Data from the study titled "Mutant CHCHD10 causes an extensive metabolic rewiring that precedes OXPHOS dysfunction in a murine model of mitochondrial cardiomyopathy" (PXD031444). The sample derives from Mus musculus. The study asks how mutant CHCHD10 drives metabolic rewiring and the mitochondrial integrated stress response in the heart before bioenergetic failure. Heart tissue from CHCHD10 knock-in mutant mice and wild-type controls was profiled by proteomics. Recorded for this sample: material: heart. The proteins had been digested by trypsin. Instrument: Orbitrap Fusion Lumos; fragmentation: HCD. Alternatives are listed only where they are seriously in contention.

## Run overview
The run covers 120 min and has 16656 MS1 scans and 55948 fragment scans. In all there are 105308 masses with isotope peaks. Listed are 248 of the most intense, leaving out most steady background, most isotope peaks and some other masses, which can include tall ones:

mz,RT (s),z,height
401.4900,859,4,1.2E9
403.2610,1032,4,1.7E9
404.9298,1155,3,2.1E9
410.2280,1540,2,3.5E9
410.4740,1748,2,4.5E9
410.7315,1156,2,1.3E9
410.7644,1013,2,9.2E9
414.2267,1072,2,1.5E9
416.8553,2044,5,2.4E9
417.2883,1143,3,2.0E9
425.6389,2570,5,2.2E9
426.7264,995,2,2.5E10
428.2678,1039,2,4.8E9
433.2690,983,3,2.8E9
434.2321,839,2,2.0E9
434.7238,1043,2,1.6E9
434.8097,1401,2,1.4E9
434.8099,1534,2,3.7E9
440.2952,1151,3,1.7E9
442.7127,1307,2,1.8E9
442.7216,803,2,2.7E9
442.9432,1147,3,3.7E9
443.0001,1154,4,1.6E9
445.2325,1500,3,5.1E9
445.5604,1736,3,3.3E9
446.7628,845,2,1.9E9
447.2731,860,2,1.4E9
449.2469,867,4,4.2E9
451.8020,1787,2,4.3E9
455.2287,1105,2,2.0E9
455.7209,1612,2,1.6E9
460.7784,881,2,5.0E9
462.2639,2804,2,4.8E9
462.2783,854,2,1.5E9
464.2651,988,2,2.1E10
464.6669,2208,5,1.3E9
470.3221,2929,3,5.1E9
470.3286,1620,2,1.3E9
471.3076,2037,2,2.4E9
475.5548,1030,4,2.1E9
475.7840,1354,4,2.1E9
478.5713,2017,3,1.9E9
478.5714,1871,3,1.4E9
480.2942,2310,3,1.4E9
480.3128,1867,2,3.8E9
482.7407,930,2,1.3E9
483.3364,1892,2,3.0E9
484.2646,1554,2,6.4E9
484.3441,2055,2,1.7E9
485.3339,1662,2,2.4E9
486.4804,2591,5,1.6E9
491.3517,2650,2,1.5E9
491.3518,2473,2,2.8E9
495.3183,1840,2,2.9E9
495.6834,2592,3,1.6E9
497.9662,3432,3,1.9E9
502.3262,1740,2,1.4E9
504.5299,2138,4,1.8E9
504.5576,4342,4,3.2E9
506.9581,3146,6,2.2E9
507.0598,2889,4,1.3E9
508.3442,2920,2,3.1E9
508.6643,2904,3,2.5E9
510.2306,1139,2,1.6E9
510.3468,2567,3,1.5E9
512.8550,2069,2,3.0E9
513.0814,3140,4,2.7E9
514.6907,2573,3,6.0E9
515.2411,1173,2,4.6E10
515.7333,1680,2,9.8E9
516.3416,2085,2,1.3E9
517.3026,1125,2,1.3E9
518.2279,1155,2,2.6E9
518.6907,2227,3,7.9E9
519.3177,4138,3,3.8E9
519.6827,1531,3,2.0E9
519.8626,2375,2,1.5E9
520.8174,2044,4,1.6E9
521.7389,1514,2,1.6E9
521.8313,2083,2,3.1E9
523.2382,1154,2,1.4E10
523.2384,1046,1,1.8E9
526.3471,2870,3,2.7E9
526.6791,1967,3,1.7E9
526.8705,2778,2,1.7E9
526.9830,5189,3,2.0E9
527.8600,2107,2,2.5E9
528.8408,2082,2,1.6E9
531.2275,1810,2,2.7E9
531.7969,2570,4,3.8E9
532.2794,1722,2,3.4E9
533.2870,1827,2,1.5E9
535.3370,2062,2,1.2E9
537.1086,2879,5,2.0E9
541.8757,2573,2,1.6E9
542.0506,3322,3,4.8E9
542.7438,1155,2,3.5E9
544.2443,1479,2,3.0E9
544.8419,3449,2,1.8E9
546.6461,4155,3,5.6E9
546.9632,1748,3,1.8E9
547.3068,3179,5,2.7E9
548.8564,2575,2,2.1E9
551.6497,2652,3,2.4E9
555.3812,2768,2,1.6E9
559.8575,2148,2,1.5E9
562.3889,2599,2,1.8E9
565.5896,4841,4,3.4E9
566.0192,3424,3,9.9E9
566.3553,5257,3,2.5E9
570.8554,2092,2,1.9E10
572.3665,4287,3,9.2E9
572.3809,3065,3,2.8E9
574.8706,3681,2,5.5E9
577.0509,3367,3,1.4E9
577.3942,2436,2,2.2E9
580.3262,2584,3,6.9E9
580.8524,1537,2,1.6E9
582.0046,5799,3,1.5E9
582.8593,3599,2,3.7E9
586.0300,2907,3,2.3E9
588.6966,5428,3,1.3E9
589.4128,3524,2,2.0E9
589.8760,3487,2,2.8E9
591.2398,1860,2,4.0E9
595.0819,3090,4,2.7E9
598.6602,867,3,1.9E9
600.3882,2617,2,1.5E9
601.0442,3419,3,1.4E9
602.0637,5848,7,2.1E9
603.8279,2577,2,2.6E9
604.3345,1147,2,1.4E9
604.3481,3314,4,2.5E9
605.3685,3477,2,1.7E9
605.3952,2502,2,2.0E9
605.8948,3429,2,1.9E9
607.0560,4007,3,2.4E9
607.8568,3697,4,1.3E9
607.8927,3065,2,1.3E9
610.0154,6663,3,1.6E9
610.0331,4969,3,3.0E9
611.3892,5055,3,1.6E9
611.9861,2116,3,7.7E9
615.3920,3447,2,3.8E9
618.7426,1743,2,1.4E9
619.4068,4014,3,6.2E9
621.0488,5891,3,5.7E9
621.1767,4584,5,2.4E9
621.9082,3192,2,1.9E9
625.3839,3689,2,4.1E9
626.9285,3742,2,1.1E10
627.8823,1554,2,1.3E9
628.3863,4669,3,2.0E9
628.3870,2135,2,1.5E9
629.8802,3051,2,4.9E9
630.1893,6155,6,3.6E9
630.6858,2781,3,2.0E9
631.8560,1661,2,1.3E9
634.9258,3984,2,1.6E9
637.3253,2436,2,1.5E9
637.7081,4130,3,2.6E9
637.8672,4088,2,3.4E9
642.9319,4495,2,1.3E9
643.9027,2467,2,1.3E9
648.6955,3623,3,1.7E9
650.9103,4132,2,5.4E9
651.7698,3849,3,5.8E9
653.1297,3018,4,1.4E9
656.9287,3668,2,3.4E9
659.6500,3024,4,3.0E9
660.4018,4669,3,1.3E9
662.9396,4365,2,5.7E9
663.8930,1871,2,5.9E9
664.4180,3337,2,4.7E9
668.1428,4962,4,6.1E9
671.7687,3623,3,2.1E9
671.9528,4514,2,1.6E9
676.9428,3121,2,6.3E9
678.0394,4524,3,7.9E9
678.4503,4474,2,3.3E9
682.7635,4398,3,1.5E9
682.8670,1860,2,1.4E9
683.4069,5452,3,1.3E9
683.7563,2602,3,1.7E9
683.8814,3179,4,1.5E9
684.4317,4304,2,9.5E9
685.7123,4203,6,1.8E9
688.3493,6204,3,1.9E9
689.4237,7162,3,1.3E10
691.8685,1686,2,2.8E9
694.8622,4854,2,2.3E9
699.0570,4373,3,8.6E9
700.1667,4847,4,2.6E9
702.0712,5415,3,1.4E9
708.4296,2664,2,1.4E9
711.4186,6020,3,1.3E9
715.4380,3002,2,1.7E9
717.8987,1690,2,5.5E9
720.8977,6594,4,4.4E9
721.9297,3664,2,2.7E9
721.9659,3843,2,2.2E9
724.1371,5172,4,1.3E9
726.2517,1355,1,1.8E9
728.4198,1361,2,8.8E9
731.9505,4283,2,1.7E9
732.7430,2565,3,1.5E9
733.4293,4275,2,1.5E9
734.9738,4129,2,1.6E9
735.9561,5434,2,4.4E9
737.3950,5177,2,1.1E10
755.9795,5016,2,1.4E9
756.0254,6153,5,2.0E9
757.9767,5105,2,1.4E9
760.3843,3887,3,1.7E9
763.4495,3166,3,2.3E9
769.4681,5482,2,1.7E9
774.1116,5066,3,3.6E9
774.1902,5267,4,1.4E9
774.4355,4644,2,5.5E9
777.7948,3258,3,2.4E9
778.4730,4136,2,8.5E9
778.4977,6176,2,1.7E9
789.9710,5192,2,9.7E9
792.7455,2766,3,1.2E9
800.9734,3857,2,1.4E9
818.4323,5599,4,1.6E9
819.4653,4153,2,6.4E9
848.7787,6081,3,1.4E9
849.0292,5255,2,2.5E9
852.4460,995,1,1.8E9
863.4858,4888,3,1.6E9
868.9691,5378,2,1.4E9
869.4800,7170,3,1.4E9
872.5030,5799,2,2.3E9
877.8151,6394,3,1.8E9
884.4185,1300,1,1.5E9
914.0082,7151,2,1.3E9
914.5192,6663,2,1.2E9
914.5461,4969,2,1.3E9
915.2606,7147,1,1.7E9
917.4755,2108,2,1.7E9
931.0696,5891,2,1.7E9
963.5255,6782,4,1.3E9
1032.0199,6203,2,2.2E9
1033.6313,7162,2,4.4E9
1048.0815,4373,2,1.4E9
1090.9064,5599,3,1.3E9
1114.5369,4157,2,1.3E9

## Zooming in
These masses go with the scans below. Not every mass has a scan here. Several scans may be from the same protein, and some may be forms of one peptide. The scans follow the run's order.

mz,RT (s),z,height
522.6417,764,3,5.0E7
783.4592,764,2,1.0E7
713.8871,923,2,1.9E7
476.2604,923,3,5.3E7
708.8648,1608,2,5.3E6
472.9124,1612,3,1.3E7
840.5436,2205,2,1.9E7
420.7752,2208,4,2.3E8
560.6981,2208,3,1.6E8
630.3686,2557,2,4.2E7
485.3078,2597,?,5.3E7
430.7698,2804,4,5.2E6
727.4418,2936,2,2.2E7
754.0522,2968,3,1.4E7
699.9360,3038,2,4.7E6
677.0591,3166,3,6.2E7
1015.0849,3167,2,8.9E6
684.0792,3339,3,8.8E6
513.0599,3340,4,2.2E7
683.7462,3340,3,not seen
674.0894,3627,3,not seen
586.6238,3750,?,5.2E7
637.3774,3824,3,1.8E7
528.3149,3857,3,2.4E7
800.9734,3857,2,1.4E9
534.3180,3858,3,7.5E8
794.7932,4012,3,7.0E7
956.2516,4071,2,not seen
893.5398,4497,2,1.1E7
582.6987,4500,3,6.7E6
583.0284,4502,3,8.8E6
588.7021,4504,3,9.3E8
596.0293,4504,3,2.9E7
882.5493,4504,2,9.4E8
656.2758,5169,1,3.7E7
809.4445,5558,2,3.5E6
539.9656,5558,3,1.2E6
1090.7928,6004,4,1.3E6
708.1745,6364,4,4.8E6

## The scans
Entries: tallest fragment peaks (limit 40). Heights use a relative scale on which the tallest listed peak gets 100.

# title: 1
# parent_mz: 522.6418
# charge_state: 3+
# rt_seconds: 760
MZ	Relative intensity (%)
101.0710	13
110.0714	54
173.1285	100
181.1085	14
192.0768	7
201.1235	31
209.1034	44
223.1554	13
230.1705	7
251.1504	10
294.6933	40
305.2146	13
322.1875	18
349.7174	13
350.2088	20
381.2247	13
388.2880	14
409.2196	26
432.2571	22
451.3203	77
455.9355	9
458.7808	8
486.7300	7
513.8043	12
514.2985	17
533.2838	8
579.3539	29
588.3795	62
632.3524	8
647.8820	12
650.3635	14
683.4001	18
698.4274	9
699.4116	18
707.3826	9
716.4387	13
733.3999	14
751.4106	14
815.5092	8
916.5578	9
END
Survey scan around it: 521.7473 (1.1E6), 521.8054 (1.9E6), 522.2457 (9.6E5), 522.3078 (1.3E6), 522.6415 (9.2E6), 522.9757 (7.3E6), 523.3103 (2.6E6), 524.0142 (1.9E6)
Rank 1: TVAHIQTVQHK(tmtpro)
Estimated probability: 99%
Identified fragments:
mz,ion
101.0710,Q immonium
110.0714,H immonium
173.1285,a2
181.1085,int. AH-28
201.1235,b2
209.1034,int. AH
223.1554,int. HI-28
251.1504,int. HI
294.6933,y2^2
305.2146,intact tag
322.1875,int. AHI
350.2088,y3-17^2
381.2247,a4
409.2196,b4
432.2571,y8^3
451.3203,y1
455.9355,y9^3
458.7808,y5^2
513.8043,y6-18^2
514.2985,y6-17^2
579.3539,y7^2
588.3795,y2
632.3524,b6-18
647.8820,y8^2
650.3635,b6
683.4001,y9^2
698.4274,y3-18
699.4116,y3-17
716.4387,y3
733.3999,b7-18
751.4106,b7
815.5092,y4
916.5578,y5

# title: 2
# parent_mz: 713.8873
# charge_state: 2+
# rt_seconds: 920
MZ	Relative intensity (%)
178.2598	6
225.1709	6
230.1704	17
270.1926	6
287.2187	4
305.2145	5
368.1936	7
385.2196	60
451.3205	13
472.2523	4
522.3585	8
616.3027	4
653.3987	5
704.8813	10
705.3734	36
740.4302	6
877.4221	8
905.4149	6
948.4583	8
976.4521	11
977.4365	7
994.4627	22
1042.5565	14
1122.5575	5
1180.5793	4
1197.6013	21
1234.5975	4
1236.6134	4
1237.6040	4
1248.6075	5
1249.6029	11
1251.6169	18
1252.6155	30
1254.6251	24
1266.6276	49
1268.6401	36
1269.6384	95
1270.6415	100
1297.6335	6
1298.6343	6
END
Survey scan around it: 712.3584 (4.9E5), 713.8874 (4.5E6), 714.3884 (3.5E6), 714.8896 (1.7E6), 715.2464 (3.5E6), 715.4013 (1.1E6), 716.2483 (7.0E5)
Rank 1: RLDSGSASMAK(tmtpro)
Estimated probability: 99%
Identified fragments:
mz,ion
270.1926,b2
305.2145,intact tag
368.1936,b3-17
385.2196,b3
451.3205,y1
472.2523,b4
522.3585,y2
616.3027,b6
653.3987,y3
704.8813,parent-18^2
705.3734,parent-17^2
740.4302,y4
877.4221,a9
905.4149,b9
948.4583,a10
976.4521,b10
1042.5565,y8

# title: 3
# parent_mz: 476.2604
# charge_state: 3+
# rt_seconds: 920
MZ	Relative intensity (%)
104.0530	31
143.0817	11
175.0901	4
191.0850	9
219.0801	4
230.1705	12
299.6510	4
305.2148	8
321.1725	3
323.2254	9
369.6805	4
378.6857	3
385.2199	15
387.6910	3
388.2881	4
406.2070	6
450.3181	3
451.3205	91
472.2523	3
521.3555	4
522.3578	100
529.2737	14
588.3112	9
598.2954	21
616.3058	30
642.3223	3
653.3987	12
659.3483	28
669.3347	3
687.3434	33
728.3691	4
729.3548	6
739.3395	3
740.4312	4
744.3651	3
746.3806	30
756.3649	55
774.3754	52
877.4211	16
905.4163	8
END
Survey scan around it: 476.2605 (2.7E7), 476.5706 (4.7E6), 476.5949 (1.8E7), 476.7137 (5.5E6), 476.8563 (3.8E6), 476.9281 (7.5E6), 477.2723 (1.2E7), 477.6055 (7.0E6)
The same neutral mass as scan 2, at another charge and at about the same time. Shared peaks include scan 2's b3, b4, b6, b9, y1, y2, y3 and y4.
Rank 1: RLDSGSASMAK(tmtpro)
Estimated probability: 99%
Identified fragments:
mz,ion
104.0530,M immonium
191.0850,int. SM-28
219.0801,int. SM
299.6510,b6-18^2
305.2148,intact tag
378.6857,b8-18^2
385.2199,b3
387.6910,b8^2
451.3205,y1
472.2523,b4
522.3578,y2
529.2737,b5
588.3112,a6
598.2954,b6-18
616.3058,b6
653.3987,y3
659.3483,a7
669.3347,b7-18
687.3434,b7
740.4312,y4
746.3806,a8
756.3649,b8-18
774.3754,b8
877.4211,a9
905.4163,b9

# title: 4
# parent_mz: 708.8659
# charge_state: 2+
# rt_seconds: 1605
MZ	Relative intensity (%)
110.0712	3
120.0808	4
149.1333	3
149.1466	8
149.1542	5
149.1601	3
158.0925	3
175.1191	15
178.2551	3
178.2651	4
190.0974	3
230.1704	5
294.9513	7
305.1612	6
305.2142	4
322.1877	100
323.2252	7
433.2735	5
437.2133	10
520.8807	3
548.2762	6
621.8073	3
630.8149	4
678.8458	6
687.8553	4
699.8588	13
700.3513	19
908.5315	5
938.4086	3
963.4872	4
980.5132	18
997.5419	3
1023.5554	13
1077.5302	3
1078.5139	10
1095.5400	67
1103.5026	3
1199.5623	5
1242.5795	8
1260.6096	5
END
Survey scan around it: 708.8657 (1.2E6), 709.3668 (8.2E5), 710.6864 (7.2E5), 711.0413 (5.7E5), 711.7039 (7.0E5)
Rank 1: (tmtpro)-QFREDDFR
Estimated probability: 99%
Identified fragments:
mz,ion
120.0808,F immonium
158.0925,y1-17
175.1191,y1
305.1612,y2-17
305.2142,intact tag
322.1877,y2
433.2735,b1
437.2133,y3
548.2762,b6^2
621.8073,b7^2
699.8588,parent-18^2
700.3513,parent-17^2
963.4872,b5-17
980.5132,b5
1077.5302,b6-18
1078.5139,b6-17
1095.5400,b6

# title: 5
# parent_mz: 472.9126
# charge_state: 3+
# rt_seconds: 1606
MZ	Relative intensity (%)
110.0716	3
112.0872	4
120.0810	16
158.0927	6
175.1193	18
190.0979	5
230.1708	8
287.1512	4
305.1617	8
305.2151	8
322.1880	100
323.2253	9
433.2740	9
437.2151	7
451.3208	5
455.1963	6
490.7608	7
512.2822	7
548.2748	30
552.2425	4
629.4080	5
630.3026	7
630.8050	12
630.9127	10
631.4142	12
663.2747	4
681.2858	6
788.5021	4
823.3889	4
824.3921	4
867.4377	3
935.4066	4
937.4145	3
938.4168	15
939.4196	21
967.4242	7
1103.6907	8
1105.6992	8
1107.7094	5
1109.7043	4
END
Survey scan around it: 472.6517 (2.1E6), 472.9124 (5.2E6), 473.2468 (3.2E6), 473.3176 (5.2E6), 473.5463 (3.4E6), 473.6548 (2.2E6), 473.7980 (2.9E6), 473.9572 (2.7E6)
Same neutral mass as scan 4, at another charge and at about the same time. The peaks in common include that scan's b1, b6^2, y1, y2 and y3.
Rank 1: (tmtpro)-QFREDDFR
Estimated probability: 99%
Identified fragments:
mz,ion
112.0872,R-17 immonium
120.0810,F immonium
158.0927,y1-17
175.1193,y1
305.1617,y2-17
305.2151,intact tag
322.1880,y2
433.2740,b1
437.2151,y3
490.7608,b5^2
548.2748,b6^2
552.2425,y4
663.2747,y5-18
681.2858,y5
967.4242,y7-17

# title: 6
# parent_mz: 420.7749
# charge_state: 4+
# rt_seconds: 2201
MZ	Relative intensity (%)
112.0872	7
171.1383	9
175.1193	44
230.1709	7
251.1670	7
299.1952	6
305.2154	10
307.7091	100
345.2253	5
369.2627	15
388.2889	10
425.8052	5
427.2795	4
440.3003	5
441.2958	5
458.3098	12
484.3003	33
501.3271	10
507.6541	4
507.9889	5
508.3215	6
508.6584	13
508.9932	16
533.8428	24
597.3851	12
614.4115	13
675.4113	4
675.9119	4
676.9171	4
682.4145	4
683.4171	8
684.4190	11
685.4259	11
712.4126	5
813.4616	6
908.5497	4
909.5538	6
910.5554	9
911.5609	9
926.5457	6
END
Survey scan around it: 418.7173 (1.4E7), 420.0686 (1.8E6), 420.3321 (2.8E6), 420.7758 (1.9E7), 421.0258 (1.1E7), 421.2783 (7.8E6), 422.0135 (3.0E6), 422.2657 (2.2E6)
Rank 1: (tmtpro)-K(tmtpro)LTDIGIRR
Estimated probability: 99%
Identified fragments:
mz,ion
112.0872,R-17 immonium
175.1193,y1
251.1670,y4^2
299.1952,y5-17^2
305.2154,intact tag
307.7091,y5^2
369.2627,b1^2
425.8052,b2^2
427.2795,y3-17
440.3003,int. IGIR
484.3003,y4-17
501.3271,y4
533.8428,b4^2
597.3851,y5-17
614.4115,y5
712.4126,y6-17
813.4616,y7-17
926.5457,y8-17

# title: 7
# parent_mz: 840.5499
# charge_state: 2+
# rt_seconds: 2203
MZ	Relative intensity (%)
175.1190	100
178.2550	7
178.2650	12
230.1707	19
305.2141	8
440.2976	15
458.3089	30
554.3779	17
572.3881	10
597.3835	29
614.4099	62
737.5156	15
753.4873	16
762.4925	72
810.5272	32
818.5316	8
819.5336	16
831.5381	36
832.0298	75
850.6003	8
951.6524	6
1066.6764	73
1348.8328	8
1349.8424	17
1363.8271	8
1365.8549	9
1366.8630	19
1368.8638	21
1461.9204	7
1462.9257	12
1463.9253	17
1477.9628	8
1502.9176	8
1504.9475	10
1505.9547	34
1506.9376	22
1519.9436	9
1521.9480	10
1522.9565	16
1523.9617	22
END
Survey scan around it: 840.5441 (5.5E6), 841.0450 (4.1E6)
Rank 1: (tmtpro)-K(tmtpro)LTDIGIRR
Estimated probability: 90%
Identified fragments:
mz,ion
175.1190,y1
305.2141,intact tag
440.2976,int. IGIR
597.3835,y5-17
614.4099,y5
737.5156,b1
753.4873,b8^2
831.5381,parent-18^2
832.0298,parent-17^2
850.6003,b2
951.6524,b3
1066.6764,b4
1477.9628,a8
1505.9547,b8

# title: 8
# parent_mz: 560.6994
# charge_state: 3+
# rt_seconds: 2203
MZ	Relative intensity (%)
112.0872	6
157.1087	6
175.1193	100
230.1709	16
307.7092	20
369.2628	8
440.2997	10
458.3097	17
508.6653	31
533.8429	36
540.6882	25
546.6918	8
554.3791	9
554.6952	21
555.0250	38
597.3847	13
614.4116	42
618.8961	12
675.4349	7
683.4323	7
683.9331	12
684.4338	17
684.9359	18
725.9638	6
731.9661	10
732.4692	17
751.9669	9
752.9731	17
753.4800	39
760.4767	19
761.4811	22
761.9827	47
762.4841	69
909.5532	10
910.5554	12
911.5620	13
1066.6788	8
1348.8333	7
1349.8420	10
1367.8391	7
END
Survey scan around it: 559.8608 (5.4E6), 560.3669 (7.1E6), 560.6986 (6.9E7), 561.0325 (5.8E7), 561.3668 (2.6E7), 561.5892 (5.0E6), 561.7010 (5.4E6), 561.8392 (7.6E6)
Same neutral mass as scan 6, in a different charge state and at about the same time. The peaks in common include scan 6's b1^2, b4^2, y1, y5 and y5^2.
Rank 1: (tmtpro)-K(tmtpro)LTDIGIRR
Estimated probability: 99%
Identified fragments:
mz,ion
112.0872,R-17 immonium
157.1087,y1-18
175.1193,y1
307.7092,y5^2
369.2628,b1^2
440.2997,int. IGIR
533.8429,b4^2
554.6952,parent-18^3
555.0250,parent-17^3
597.3847,y5-17
614.4116,y5
618.8961,b6^2
675.4349,b7^2
1066.6788,b4

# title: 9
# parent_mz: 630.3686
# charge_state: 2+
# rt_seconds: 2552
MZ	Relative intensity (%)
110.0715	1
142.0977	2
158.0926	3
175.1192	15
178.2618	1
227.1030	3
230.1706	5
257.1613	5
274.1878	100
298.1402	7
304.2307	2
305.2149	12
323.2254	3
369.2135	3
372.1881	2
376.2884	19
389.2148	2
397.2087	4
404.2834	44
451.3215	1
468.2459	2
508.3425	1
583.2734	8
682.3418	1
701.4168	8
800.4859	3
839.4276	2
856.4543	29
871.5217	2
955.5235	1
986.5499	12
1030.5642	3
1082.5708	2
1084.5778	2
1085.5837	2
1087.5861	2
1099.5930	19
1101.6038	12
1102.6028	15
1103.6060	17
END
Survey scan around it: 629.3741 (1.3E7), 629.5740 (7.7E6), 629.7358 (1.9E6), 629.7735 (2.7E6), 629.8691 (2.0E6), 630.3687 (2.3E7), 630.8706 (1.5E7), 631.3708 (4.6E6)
Rank 1: (tmtpro)-VPEAVADVR
Estimated probability: 99%
Identified fragments:
mz,ion
158.0926,y1-17
175.1192,y1
227.1030,int. PE
257.1613,y2-17
274.1878,y2
298.1402,int. PEA
305.2149,intact tag
372.1881,y3-17
376.2884,a1
389.2148,y3
397.2087,int. PEAV
404.2834,b1
468.2459,int. PEAVA
583.2734,int. PEAVAD
701.4168,b4
800.4859,b5
839.4276,y8-17
856.4543,y8
871.5217,b6
986.5499,b7

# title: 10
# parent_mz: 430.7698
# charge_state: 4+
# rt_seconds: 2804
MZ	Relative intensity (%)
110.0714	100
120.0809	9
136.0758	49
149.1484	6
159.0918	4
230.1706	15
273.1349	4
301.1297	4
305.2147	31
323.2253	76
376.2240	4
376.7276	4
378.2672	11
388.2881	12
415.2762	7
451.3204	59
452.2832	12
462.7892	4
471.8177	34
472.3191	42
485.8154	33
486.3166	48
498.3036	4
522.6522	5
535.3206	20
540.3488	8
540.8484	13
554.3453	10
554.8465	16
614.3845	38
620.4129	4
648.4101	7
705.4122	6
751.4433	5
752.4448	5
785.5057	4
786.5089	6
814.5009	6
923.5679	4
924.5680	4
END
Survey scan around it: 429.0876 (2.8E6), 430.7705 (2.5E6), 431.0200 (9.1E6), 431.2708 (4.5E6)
Rank 1: none found

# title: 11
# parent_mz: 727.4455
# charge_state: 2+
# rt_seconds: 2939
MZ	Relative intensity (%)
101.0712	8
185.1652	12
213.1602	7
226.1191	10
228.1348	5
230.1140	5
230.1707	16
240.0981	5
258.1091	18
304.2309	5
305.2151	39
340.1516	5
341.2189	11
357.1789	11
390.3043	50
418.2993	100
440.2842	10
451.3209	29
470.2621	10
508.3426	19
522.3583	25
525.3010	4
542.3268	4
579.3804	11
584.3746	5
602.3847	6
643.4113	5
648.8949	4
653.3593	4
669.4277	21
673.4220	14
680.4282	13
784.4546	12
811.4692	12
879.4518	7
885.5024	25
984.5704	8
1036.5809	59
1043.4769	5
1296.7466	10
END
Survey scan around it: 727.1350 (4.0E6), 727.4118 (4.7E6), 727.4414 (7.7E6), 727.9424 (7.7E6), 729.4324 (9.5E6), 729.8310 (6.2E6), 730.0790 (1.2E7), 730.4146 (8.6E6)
Rank 1: (tmtpro)-IPQMTAGK(tmtpro)
Estimated probability: 90%
Identified fragments:
mz,ion
101.0712,Q immonium
226.1191,int. PQ
230.1140,int. TAG
305.2151,intact tag
390.3043,a1
418.2993,b1
451.3209,y1
508.3426,y2
579.3804,y3
643.4113,b3
680.4282,y4
811.4692,y5
1036.5809,y7

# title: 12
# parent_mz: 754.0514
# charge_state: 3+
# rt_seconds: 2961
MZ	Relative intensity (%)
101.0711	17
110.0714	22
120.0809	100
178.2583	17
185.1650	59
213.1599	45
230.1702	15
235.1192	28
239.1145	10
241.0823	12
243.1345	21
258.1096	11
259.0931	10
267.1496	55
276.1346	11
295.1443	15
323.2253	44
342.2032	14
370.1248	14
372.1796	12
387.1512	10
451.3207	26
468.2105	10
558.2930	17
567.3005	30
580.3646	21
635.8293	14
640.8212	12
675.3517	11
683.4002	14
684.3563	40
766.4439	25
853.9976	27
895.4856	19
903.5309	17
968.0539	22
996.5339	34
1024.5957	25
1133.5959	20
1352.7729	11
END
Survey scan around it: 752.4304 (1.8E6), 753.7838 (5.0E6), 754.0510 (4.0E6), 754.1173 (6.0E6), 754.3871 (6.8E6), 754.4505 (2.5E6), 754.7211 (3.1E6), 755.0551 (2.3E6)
Rank 1: FFQEEVIPHHTEWEK(tmtpro)
Estimated probability: 99%
Identified fragments:
mz,ion
101.0711,Q immonium
110.0714,H immonium
120.0809,F immonium
185.1650,int. VI-28
213.1599,int. VI
235.1192,int. PH
239.1145,int. HT
241.0823,int. EE-18
258.1096,int. QE
259.0931,int. EE
267.1496,a2
276.1346,int. FQ
295.1443,b2
342.2032,int. EVI
372.1796,int. PHH
387.1512,int. QEE
451.3207,y1
558.2930,y6-18^2
567.3005,y6^2
580.3646,y2
635.8293,y7^2
675.3517,y8-18^2
684.3563,y8^2
766.4439,y3
895.4856,y4
996.5339,y5
1133.5959,y6

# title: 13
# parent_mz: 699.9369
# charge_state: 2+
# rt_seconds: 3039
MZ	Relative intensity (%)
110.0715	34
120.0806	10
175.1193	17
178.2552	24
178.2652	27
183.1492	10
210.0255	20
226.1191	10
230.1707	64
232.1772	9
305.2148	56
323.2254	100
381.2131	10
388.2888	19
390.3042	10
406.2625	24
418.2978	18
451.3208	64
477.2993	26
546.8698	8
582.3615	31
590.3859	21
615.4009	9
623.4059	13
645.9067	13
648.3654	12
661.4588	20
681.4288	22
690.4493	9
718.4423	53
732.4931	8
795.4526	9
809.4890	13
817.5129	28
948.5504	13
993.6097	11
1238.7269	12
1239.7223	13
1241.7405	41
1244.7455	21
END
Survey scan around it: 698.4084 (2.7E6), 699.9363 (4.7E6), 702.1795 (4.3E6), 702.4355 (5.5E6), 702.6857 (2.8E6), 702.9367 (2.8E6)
Rank 1: (tmtpro)-TALQVMK(tmtpro)
Estimated probability: 99%
Identified fragments:
mz,ion
305.2148,intact tag
406.2625,b1
451.3208,y1
477.2993,b2
582.3615,y2
590.3859,b3
681.4288,y3
690.4493,a4
718.4423,b4
809.4890,y4
817.5129,b5
948.5504,b6
993.6097,y6

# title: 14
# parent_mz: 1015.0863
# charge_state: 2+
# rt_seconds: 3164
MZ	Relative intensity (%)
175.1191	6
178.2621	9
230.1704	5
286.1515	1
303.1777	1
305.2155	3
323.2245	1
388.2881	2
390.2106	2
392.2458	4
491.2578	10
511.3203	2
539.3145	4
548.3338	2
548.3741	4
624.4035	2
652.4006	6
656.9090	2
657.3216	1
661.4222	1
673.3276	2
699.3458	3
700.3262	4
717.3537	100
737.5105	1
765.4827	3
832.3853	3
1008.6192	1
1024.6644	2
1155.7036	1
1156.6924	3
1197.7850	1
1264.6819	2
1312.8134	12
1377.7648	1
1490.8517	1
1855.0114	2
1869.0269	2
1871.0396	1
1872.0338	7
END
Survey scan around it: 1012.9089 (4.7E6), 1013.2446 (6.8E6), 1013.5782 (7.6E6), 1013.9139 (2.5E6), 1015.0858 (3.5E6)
Rank 1: (tmtpro)-SFLLK(tmtpro)DPETSQR
Estimated probability: 99%
Identified fragments:
mz,ion
175.1191,y1
286.1515,y2-17
303.1777,y2
305.2155,intact tag
390.2106,y3
392.2458,b1
491.2578,y4
511.3203,a2
539.3145,b2
548.3338,int. K(tmtpro)D
624.4035,a3
652.4006,b3
656.9090,b6^2
661.4222,int. LK(tmtpro)D
699.3458,y6-18
700.3262,y6-17
717.3537,y6
765.4827,b4
832.3853,y7
1197.7850,b5
1264.6819,y8
1312.8134,b6
1377.7648,y9
1490.8517,y10

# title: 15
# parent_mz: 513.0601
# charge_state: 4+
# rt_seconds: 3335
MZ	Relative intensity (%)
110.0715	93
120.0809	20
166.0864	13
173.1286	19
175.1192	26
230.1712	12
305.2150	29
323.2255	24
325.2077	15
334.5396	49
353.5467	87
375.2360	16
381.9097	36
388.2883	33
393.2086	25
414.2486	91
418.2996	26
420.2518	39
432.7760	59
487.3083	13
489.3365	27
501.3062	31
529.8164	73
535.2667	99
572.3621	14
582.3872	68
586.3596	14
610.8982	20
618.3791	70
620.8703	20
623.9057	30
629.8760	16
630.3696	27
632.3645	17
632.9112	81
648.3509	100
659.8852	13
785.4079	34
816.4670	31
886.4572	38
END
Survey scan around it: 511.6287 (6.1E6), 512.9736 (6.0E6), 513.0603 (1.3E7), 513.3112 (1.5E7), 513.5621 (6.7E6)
Rank 1: (tmtpro)-LAELK(tmtpro)THIC(cam)VTR
Estimated probability: 99%
Identified fragments:
mz,ion
110.0715,H immonium
175.1192,y1
305.2150,intact tag
375.2360,y3
393.2086,y6^2
418.2996,b1
489.3365,b2
535.2667,y4
582.3872,b5^2
618.3791,b3
623.9057,b6-18^2
632.9112,b6^2
648.3509,y5
659.8852,y8^2
785.4079,y6
816.4670,y11^2
886.4572,y7

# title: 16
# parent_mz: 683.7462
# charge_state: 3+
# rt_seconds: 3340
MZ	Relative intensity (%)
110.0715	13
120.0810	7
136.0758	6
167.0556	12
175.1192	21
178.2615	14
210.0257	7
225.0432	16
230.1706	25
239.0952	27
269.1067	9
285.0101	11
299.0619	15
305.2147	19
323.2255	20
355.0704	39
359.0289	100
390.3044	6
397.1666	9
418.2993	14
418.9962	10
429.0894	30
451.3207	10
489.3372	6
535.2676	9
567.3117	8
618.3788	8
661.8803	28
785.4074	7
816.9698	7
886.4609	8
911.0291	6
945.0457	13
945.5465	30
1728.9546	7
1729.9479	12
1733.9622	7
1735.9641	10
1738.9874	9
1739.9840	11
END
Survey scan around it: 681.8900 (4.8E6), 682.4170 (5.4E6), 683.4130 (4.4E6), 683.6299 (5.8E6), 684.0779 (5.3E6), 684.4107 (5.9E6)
The same neutral mass as scan 15, in a different charge state and at about the same time. Recurring here: that scan's b1, b2, b3, y1, y4, y6 and y7.
Rank 1: (tmtpro)-LAELK(tmtpro)THIC(cam)VTR
Estimated probability: 90%
Identified fragments:
mz,ion
110.0715,H immonium
175.1192,y1
305.2147,intact tag
390.3044,a1
418.2993,b1
489.3372,b2
535.2676,y4
618.3788,b3
785.4074,y6
886.4609,y7

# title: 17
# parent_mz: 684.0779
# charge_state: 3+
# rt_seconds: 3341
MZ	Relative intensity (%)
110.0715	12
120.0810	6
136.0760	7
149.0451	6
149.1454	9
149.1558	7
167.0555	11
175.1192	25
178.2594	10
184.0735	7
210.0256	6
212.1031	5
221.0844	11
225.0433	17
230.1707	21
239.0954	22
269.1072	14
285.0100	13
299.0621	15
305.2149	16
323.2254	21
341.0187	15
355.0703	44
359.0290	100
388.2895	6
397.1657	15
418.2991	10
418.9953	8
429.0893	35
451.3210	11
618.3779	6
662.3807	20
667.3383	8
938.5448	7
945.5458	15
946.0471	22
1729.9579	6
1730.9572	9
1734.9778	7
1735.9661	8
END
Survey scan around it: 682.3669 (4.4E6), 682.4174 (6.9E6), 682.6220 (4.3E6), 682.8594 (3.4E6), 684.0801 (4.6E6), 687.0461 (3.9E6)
Rank 1: (tmtpro)-LAELK(tmtpro)THIC(cam)VTR selected as M+1
Estimated probability: 45%
Identified fragments:
mz,ion
110.0715,H immonium
175.1192,y1
305.2149,intact tag
418.2991,b1
618.3779,b3

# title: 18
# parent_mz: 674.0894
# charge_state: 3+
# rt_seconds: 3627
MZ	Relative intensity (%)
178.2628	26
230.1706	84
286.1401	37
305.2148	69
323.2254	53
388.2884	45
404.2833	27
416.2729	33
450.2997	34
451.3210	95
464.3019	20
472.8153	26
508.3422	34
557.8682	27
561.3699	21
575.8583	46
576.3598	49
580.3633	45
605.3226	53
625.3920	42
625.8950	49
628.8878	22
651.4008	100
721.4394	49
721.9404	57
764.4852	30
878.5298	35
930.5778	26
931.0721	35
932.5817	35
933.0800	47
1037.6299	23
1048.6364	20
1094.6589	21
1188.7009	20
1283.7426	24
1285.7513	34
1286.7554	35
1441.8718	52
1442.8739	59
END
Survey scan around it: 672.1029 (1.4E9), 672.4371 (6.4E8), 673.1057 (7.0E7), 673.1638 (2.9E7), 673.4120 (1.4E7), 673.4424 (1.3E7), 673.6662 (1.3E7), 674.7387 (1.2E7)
Rank 1: AGK(tmtpro)QGLLGINIAEK(tmtpro)
Estimated probability: 99%
Identified fragments:
mz,ion
305.2148,intact tag
451.3210,y1
561.3699,b3
580.3633,y2
628.8878,b10^2
651.4008,y3
721.4394,y11-18^2
721.9404,y11-18^2 13C
764.4852,y4
878.5298,y5
1048.6364,y7
1441.8718,y11-18
1442.8739,y11-18 13C

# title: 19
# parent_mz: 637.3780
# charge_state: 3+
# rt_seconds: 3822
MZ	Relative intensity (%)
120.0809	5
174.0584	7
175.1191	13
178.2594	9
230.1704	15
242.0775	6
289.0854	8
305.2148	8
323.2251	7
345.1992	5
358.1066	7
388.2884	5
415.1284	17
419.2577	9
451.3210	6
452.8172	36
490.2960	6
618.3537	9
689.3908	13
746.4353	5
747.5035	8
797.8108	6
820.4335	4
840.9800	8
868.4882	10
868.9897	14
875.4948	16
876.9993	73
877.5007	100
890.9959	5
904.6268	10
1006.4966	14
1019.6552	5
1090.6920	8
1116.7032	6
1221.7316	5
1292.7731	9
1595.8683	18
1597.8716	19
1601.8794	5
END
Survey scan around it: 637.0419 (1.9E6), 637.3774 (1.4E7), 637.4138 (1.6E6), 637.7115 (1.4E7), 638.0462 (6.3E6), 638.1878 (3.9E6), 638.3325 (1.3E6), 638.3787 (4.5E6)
Rank 1: (tmtpro)-NAQAMADALLK(tmtpro)R
Estimated probability: 99%
Identified fragments:
mz,ion
175.1191,y1
305.2148,intact tag
419.2577,b1
452.8172,y5^2
490.2960,b2
618.3537,b3
689.3908,b4
746.4353,y11^2
820.4335,b5
904.6268,y5
1006.4966,b7
1019.6552,y6
1090.6920,y7
1221.7316,y8
1292.7731,y9

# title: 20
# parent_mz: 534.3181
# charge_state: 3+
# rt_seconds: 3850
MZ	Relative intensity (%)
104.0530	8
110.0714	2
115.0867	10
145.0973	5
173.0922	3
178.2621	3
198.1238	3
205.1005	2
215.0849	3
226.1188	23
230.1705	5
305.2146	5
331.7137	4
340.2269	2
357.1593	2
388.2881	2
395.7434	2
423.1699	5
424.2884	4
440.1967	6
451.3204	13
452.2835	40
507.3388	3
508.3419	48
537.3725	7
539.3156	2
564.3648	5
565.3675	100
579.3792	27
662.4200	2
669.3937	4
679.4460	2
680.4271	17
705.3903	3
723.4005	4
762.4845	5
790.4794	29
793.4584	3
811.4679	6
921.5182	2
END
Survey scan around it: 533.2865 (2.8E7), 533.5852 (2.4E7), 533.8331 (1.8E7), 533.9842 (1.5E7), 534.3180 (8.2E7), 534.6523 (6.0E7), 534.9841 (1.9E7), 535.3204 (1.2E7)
Compared with scan 11, the neutral mass is about 147.06 Da heavier. Shared peaks include scan 11's y1, y2, y3, y4 and y5. Moved by the same mass: scan 11's b1 to 565.3675 (b2 here), b3 to 790.4794 (b4 here).
Rank 1: (tmtpro)-FIPQMTAGK(tmtpro)
Estimated probability: 99%
Identified fragments:
mz,ion
104.0530,M immonium
145.0973,int. TA-28
173.0922,int. TA
198.1238,int. PQ-28
226.1188,int. PQ
305.2146,intact tag
331.7137,y4-18^2
357.1593,int. PQM
424.2884,a1
451.3204,y1
452.2835,b1
508.3419,y2
537.3725,a2
565.3675,b2
579.3792,y3
662.4200,b3
680.4271,y4
762.4845,a4
790.4794,b4
793.4584,y5-18
811.4679,y5
921.5182,b5

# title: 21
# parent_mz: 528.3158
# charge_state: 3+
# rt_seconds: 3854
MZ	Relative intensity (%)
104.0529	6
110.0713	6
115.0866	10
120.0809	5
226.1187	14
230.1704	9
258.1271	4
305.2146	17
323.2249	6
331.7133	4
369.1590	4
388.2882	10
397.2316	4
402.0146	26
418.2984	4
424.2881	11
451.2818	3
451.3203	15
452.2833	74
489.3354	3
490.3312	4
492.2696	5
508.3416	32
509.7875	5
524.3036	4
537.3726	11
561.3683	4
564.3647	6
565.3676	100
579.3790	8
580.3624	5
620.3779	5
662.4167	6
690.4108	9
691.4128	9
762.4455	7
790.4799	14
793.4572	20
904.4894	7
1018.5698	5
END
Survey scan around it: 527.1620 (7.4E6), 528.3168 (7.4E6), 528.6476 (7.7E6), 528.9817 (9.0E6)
Against scan 20, the neutral mass is about 18.01 Da lighter. The peaks in common include that scan's b1, b2, b3, b4, y1, y2 and y3. Moved by the same mass: scan 20's y5 to 793.4572.
Rank 1: (tmtpro)-FIPQMT(-h2o)AGK(tmtpro)
Estimated probability: 90%
Identified fragments:
mz,ion
104.0529,M immonium
120.0809,F immonium
226.1187,int. PQ
305.2146,intact tag
331.7133,y4^2
397.2316,y5^2
424.2881,a1
451.3203,y1
452.2833,b1
490.3312,y2-18
508.3416,y2
509.7875,y7^2
537.3726,a2
561.3683,y3-18
565.3676,b2
579.3790,y3
662.4167,b3
790.4799,b4
793.4572,y5
904.4894,b5-17
1018.5698,y7

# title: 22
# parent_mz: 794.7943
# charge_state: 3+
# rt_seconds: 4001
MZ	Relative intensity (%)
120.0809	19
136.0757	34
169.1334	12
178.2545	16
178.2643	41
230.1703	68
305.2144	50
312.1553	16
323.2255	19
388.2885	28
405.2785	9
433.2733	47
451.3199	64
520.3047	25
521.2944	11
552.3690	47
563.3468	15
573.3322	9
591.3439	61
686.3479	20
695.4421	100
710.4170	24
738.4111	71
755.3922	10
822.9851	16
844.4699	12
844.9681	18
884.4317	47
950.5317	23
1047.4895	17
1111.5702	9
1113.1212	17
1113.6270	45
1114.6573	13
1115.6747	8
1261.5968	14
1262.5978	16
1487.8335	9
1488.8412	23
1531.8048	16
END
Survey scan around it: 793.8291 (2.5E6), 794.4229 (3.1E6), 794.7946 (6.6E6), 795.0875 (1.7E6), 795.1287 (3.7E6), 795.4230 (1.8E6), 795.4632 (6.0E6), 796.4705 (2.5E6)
Rank 1: (tmtpro)-QSAFPFESGK(tmtpro)PFK(tmtpro)
Estimated probability: 99%
Identified fragments:
mz,ion
120.0809,F immonium
305.2144,intact tag
405.2785,a1
433.2733,b1
451.3199,y1
520.3047,b2
563.3468,a3
573.3322,b3-18
591.3439,b3
695.4421,y3
710.4170,a4
738.4111,b4
822.9851,y9^2
844.4699,b10^2
844.9681,b10^2 13C
950.5317,int. PFESGK(tmtpro)
1111.5702,b7

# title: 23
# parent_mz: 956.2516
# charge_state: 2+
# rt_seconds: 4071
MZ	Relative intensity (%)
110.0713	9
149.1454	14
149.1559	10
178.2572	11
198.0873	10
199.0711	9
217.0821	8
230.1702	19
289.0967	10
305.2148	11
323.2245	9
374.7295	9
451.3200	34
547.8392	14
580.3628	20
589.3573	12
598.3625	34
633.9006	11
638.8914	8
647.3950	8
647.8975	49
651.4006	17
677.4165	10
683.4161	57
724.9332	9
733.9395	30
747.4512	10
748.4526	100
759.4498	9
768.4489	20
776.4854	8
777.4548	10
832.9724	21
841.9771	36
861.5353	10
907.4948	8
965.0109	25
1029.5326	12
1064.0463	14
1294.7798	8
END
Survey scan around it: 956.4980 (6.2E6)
Rank 1: no reliable match

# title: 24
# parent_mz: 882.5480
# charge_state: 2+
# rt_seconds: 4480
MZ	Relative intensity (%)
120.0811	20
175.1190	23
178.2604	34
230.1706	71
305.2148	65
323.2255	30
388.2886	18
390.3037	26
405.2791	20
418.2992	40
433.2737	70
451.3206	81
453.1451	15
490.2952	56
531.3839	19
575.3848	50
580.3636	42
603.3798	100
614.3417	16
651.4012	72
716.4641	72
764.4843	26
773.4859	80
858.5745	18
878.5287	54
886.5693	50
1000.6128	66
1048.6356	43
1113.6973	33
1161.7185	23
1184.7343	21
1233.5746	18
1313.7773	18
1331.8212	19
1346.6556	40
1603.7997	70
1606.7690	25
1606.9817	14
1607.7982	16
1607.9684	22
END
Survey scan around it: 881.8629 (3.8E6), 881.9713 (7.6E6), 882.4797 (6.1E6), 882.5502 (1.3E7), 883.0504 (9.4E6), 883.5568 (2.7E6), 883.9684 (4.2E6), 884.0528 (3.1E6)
Compared with scan 18, this peptide measures about 256.16 Da lighter. Recurring here: scan 18's y1, y2, y3, y4, y5 and y7.
Rank 1: (tmtpro)-QGLLGINIAEK(tmtpro)
Estimated probability: 99%
Identified fragments:
mz,ion
305.2148,intact tag
405.2791,a1
433.2737,b1
451.3206,y1
490.2952,b2
575.3848,a3
580.3636,y2
603.3798,b3
651.4012,y3
716.4641,b4
764.4843,y4
773.4859,b5
858.5745,a6
878.5287,y5
886.5693,b6
1000.6128,b7
1048.6356,y7
1113.6973,b8
1161.7185,y8
1184.7343,b9
1313.7773,b10
1331.8212,y10

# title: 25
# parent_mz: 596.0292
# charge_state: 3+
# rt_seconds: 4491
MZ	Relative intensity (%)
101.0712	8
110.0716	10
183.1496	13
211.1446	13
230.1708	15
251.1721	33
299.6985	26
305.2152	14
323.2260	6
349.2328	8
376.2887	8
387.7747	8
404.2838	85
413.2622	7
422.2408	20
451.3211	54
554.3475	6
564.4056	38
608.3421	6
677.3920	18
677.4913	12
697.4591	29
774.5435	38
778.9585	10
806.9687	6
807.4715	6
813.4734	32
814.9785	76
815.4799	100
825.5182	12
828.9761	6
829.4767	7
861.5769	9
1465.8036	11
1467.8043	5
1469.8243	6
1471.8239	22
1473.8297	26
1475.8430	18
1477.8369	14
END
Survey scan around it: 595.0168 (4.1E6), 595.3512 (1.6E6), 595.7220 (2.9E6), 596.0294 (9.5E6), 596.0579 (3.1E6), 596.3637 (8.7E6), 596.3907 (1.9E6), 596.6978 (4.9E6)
Rank 1: unknown

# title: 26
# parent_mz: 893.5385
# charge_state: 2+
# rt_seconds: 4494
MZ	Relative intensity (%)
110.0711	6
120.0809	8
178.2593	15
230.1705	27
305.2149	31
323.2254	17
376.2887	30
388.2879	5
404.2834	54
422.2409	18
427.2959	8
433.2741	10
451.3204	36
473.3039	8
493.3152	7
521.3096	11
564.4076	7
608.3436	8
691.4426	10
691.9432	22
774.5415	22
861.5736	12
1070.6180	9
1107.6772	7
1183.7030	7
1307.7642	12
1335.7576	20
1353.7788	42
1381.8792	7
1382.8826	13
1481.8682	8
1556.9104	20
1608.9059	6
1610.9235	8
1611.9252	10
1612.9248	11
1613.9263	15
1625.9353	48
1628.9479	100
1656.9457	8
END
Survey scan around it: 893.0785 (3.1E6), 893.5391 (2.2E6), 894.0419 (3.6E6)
Rank 1: (tmtpro)-QGLLGINIAEK(tmtpro) with a sodium ion in place of a proton (+21.982 Da) (unlocalised)
Estimated probability: 40%
Identified fragments:
mz,ion
305.2149,intact tag
433.2741,b1
451.3204,y1
1070.6180,y7
1183.7030,y8
1307.7642,a10
1335.7576,b10

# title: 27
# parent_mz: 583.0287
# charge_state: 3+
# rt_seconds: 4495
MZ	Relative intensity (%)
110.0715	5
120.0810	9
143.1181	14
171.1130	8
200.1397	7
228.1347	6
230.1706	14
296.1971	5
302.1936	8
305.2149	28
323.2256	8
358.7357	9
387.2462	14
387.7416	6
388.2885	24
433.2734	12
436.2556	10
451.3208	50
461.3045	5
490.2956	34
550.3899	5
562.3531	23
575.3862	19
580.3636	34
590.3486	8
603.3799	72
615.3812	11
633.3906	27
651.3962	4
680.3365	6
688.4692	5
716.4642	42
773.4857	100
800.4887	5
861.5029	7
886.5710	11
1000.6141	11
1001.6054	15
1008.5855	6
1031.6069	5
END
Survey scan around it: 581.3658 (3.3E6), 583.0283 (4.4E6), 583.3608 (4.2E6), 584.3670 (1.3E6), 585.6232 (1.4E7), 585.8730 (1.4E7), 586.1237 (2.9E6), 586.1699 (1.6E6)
Compared with scan 24, the neutral mass is about 17.02 Da lighter. Recurring here: scan 24's b2, b3, b4, b5, b6, y1, y2 and y3. Moved by the same mass: scan 24's y5 to 861.5029, y7 to 1031.6069.
Rank 1: (tmtpro)-QGLLGIN(-nh3)IAEK(tmtpro)
Estimated probability: 55%
Identified fragments:
mz,ion
143.1181,int. GL-28
171.1130,int. GL
305.2149,intact tag
433.2734,b1
451.3208,y1
490.2956,b2
562.3531,y2-18
575.3862,a3
580.3636,y2
603.3799,b3
633.3906,y3-18
651.3962,y3
688.4692,a4
716.4642,b4
773.4857,b5
861.5029,y5
886.5710,b6
1031.6069,y7

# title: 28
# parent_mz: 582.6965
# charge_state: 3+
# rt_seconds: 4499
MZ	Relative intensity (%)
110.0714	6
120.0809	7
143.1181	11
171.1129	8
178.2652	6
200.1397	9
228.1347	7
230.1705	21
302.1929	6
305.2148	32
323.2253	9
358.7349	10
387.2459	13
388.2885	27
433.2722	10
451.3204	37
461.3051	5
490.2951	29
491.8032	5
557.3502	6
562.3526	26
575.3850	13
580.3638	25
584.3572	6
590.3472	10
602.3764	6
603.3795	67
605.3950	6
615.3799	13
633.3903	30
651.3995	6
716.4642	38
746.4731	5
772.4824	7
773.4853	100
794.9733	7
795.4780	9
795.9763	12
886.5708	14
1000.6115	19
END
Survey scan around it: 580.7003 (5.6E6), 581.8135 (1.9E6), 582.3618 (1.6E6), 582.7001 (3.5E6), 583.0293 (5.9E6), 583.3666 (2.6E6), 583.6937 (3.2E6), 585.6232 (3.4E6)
Rank 1: no confident match

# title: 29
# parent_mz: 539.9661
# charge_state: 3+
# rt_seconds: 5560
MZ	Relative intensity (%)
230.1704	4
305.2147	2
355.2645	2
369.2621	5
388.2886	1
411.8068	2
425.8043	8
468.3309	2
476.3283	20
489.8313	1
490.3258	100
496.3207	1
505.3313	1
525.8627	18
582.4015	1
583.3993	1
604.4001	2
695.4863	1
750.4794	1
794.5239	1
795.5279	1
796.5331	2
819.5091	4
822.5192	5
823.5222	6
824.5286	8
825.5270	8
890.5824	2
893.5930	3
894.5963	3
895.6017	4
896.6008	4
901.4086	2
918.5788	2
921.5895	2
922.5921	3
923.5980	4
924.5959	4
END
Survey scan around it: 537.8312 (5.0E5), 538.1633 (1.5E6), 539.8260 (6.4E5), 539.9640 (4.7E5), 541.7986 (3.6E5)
Rank 1: (tmtpro)-VTVIPFYMGMR
Estimated probability: 90%
Identified fragments:
mz,ion
305.2147,intact tag
505.3313,b2
604.4001,b3
796.5331,b5-18
901.4086,y7

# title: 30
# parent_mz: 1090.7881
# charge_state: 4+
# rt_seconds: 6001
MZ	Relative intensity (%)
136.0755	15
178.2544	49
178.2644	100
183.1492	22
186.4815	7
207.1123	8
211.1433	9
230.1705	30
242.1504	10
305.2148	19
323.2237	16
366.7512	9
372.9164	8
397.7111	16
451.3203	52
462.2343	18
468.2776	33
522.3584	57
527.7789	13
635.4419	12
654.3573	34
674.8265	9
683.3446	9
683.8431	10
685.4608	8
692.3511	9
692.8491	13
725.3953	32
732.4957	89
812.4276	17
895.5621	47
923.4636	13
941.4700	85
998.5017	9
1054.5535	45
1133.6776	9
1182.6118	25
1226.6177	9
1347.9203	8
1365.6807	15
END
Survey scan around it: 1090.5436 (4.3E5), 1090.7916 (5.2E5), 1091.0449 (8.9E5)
Rank 1: (tmtpro)-YWASELQNSVAYEC(cam)VQLHGGWGYM(ox)WEYPIAK(tmtpro)
Estimated probability: 90%
Identified fragments:
mz,ion
136.0755,Y immonium
183.1492,int. PI-28
211.1433,int. PI
242.1504,int. LQ
305.2148,intact tag
366.7512,y4^2
451.3203,y1
468.2776,b1
522.3584,y2
635.4419,y3
654.3573,b2
725.3953,b3
732.4957,y4
812.4276,b4
895.5621,y5
923.4636,b5-18
941.4700,b5
1054.5535,b6
1182.6118,b7
1365.6807,b9-18

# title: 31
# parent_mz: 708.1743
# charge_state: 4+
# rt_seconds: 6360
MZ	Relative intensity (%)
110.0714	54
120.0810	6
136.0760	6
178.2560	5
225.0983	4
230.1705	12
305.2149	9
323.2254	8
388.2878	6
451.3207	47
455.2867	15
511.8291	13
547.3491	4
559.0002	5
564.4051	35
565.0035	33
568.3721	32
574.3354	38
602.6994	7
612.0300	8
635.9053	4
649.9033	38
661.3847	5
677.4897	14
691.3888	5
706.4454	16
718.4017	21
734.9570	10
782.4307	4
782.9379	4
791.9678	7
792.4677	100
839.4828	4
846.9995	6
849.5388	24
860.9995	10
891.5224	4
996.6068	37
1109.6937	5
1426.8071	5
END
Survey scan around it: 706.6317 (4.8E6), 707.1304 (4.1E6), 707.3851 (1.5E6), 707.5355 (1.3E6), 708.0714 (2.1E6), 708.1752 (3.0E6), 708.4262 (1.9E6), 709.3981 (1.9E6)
Rank 1: (tmtpro)-GK(tmtpro)DILYIGDHIFGDILK(tmtpro)
Estimated probability: 99%
Identified fragments:
mz,ion
110.0714,H immonium
120.0810,F immonium
136.0760,Y immonium
305.2149,intact tag
451.3207,y1
455.2867,b3^2
511.8291,b4^2
564.4051,y2
568.3721,b5^2
574.3354,b10^3
612.0300,b11^3
649.9033,b6^2
677.4897,y3
706.4454,b7^2
718.4017,b14^3
734.9570,b8^2
792.4677,b9^2
849.5388,y5
860.9995,b10^2
996.6068,y6
1109.6937,y7

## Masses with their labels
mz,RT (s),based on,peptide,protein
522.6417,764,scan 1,TVAHIQTVQHK(tmtpro),Acadl
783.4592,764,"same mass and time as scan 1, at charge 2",TVAHIQTVQHK(tmtpro),Acadl
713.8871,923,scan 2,RLDSGSASMAK(tmtpro),Acadl
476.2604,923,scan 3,RLDSGSASMAK(tmtpro),Acadl
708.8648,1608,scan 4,(tmtpro)-QFREDDFR,Shmt2
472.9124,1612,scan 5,(tmtpro)-QFREDDFR,Shmt2
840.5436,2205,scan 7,(tmtpro)-K(tmtpro)LTDIGIRR,a variant or close relative of Acadl
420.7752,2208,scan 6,(tmtpro)-K(tmtpro)LTDIGIRR,a variant or close relative of Acadl
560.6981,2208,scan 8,(tmtpro)-K(tmtpro)LTDIGIRR,a variant or close relative of Acadl
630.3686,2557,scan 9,(tmtpro)-VPEAVADVR,Fdx1
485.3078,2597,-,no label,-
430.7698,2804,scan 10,no label,-
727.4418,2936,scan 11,(tmtpro)-IPQMTAGK(tmtpro),Acadl
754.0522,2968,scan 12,FFQEEVIPHHTEWEK(tmtpro),Acadl
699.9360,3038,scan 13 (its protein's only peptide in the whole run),(tmtpro)-TALQVMK(tmtpro),Cdkn2c (rests on one peptide)
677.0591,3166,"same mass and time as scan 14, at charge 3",(tmtpro)-SFLLK(tmtpro)DPETSQR,Shmt2
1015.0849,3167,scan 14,(tmtpro)-SFLLK(tmtpro)DPETSQR,Shmt2
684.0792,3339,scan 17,(tmtpro)-LAELK(tmtpro)THIC(cam)VTR selected as M+1 (only a guess),"Acadl, if the peptide is right"
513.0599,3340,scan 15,(tmtpro)-LAELK(tmtpro)THIC(cam)VTR,Acadl
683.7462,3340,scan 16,(tmtpro)-LAELK(tmtpro)THIC(cam)VTR,Acadl
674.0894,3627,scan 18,AGK(tmtpro)QGLLGINIAEK(tmtpro),Acadl
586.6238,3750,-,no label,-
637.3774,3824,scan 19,(tmtpro)-NAQAMADALLK(tmtpro)R,Shmt2
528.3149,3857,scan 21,(tmtpro)-FIPQMT(-h2o)AGK(tmtpro),Acadl
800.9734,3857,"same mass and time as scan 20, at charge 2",(tmtpro)-FIPQMTAGK(tmtpro),Acadl
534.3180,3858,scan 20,(tmtpro)-FIPQMTAGK(tmtpro),Acadl
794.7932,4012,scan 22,(tmtpro)-QSAFPFESGK(tmtpro)PFK(tmtpro),Lgals3
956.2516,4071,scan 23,no label,-
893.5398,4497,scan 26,(tmtpro)-QGLLGINIAEK(tmtpro) with a sodium ion in place of a proton (+21.982 Da); the site is not settled (only a guess),"Acadl, if the peptide is right"
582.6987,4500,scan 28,no label,-
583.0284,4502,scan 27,(tmtpro)-QGLLGIN(-nh3)IAEK(tmtpro) (uncertain),"Acadl, if the peptide is right"
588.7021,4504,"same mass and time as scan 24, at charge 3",(tmtpro)-QGLLGINIAEK(tmtpro),Acadl
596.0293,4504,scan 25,no label,-
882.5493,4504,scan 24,(tmtpro)-QGLLGINIAEK(tmtpro),Acadl
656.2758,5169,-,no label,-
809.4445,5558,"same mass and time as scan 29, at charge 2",(tmtpro)-VTVIPFYMGMR,Poldip2
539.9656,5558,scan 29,(tmtpro)-VTVIPFYMGMR,Poldip2
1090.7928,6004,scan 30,(tmtpro)-YWASELQNSVAYEC(cam)VQLHGGWGYM(ox)WEYPIAK(tmtpro),Acadl
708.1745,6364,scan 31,(tmtpro)-GK(tmtpro)DILYIGDHIFGDILK(tmtpro),Nt5c2

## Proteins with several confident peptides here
- Scans 1, 2, 3, 6, 7, 8, 11, 12, 15, 16, 18, 20, 21, 24 and 30: 10 peptides of Long-chain specific acyl-CoA dehydrogenase, mitochondrial (Acadl, P51174) or of its close relatives. Scans 17, 26 and 27 may belong here too.
- Scans 4, 5, 14 and 19: 3 peptides of Serine hydroxymethyltransferase, mitochondrial (Shmt2, Q9CZN7). These scans cover residues 357-368, 435-442 and 470-481 of its 504 residues.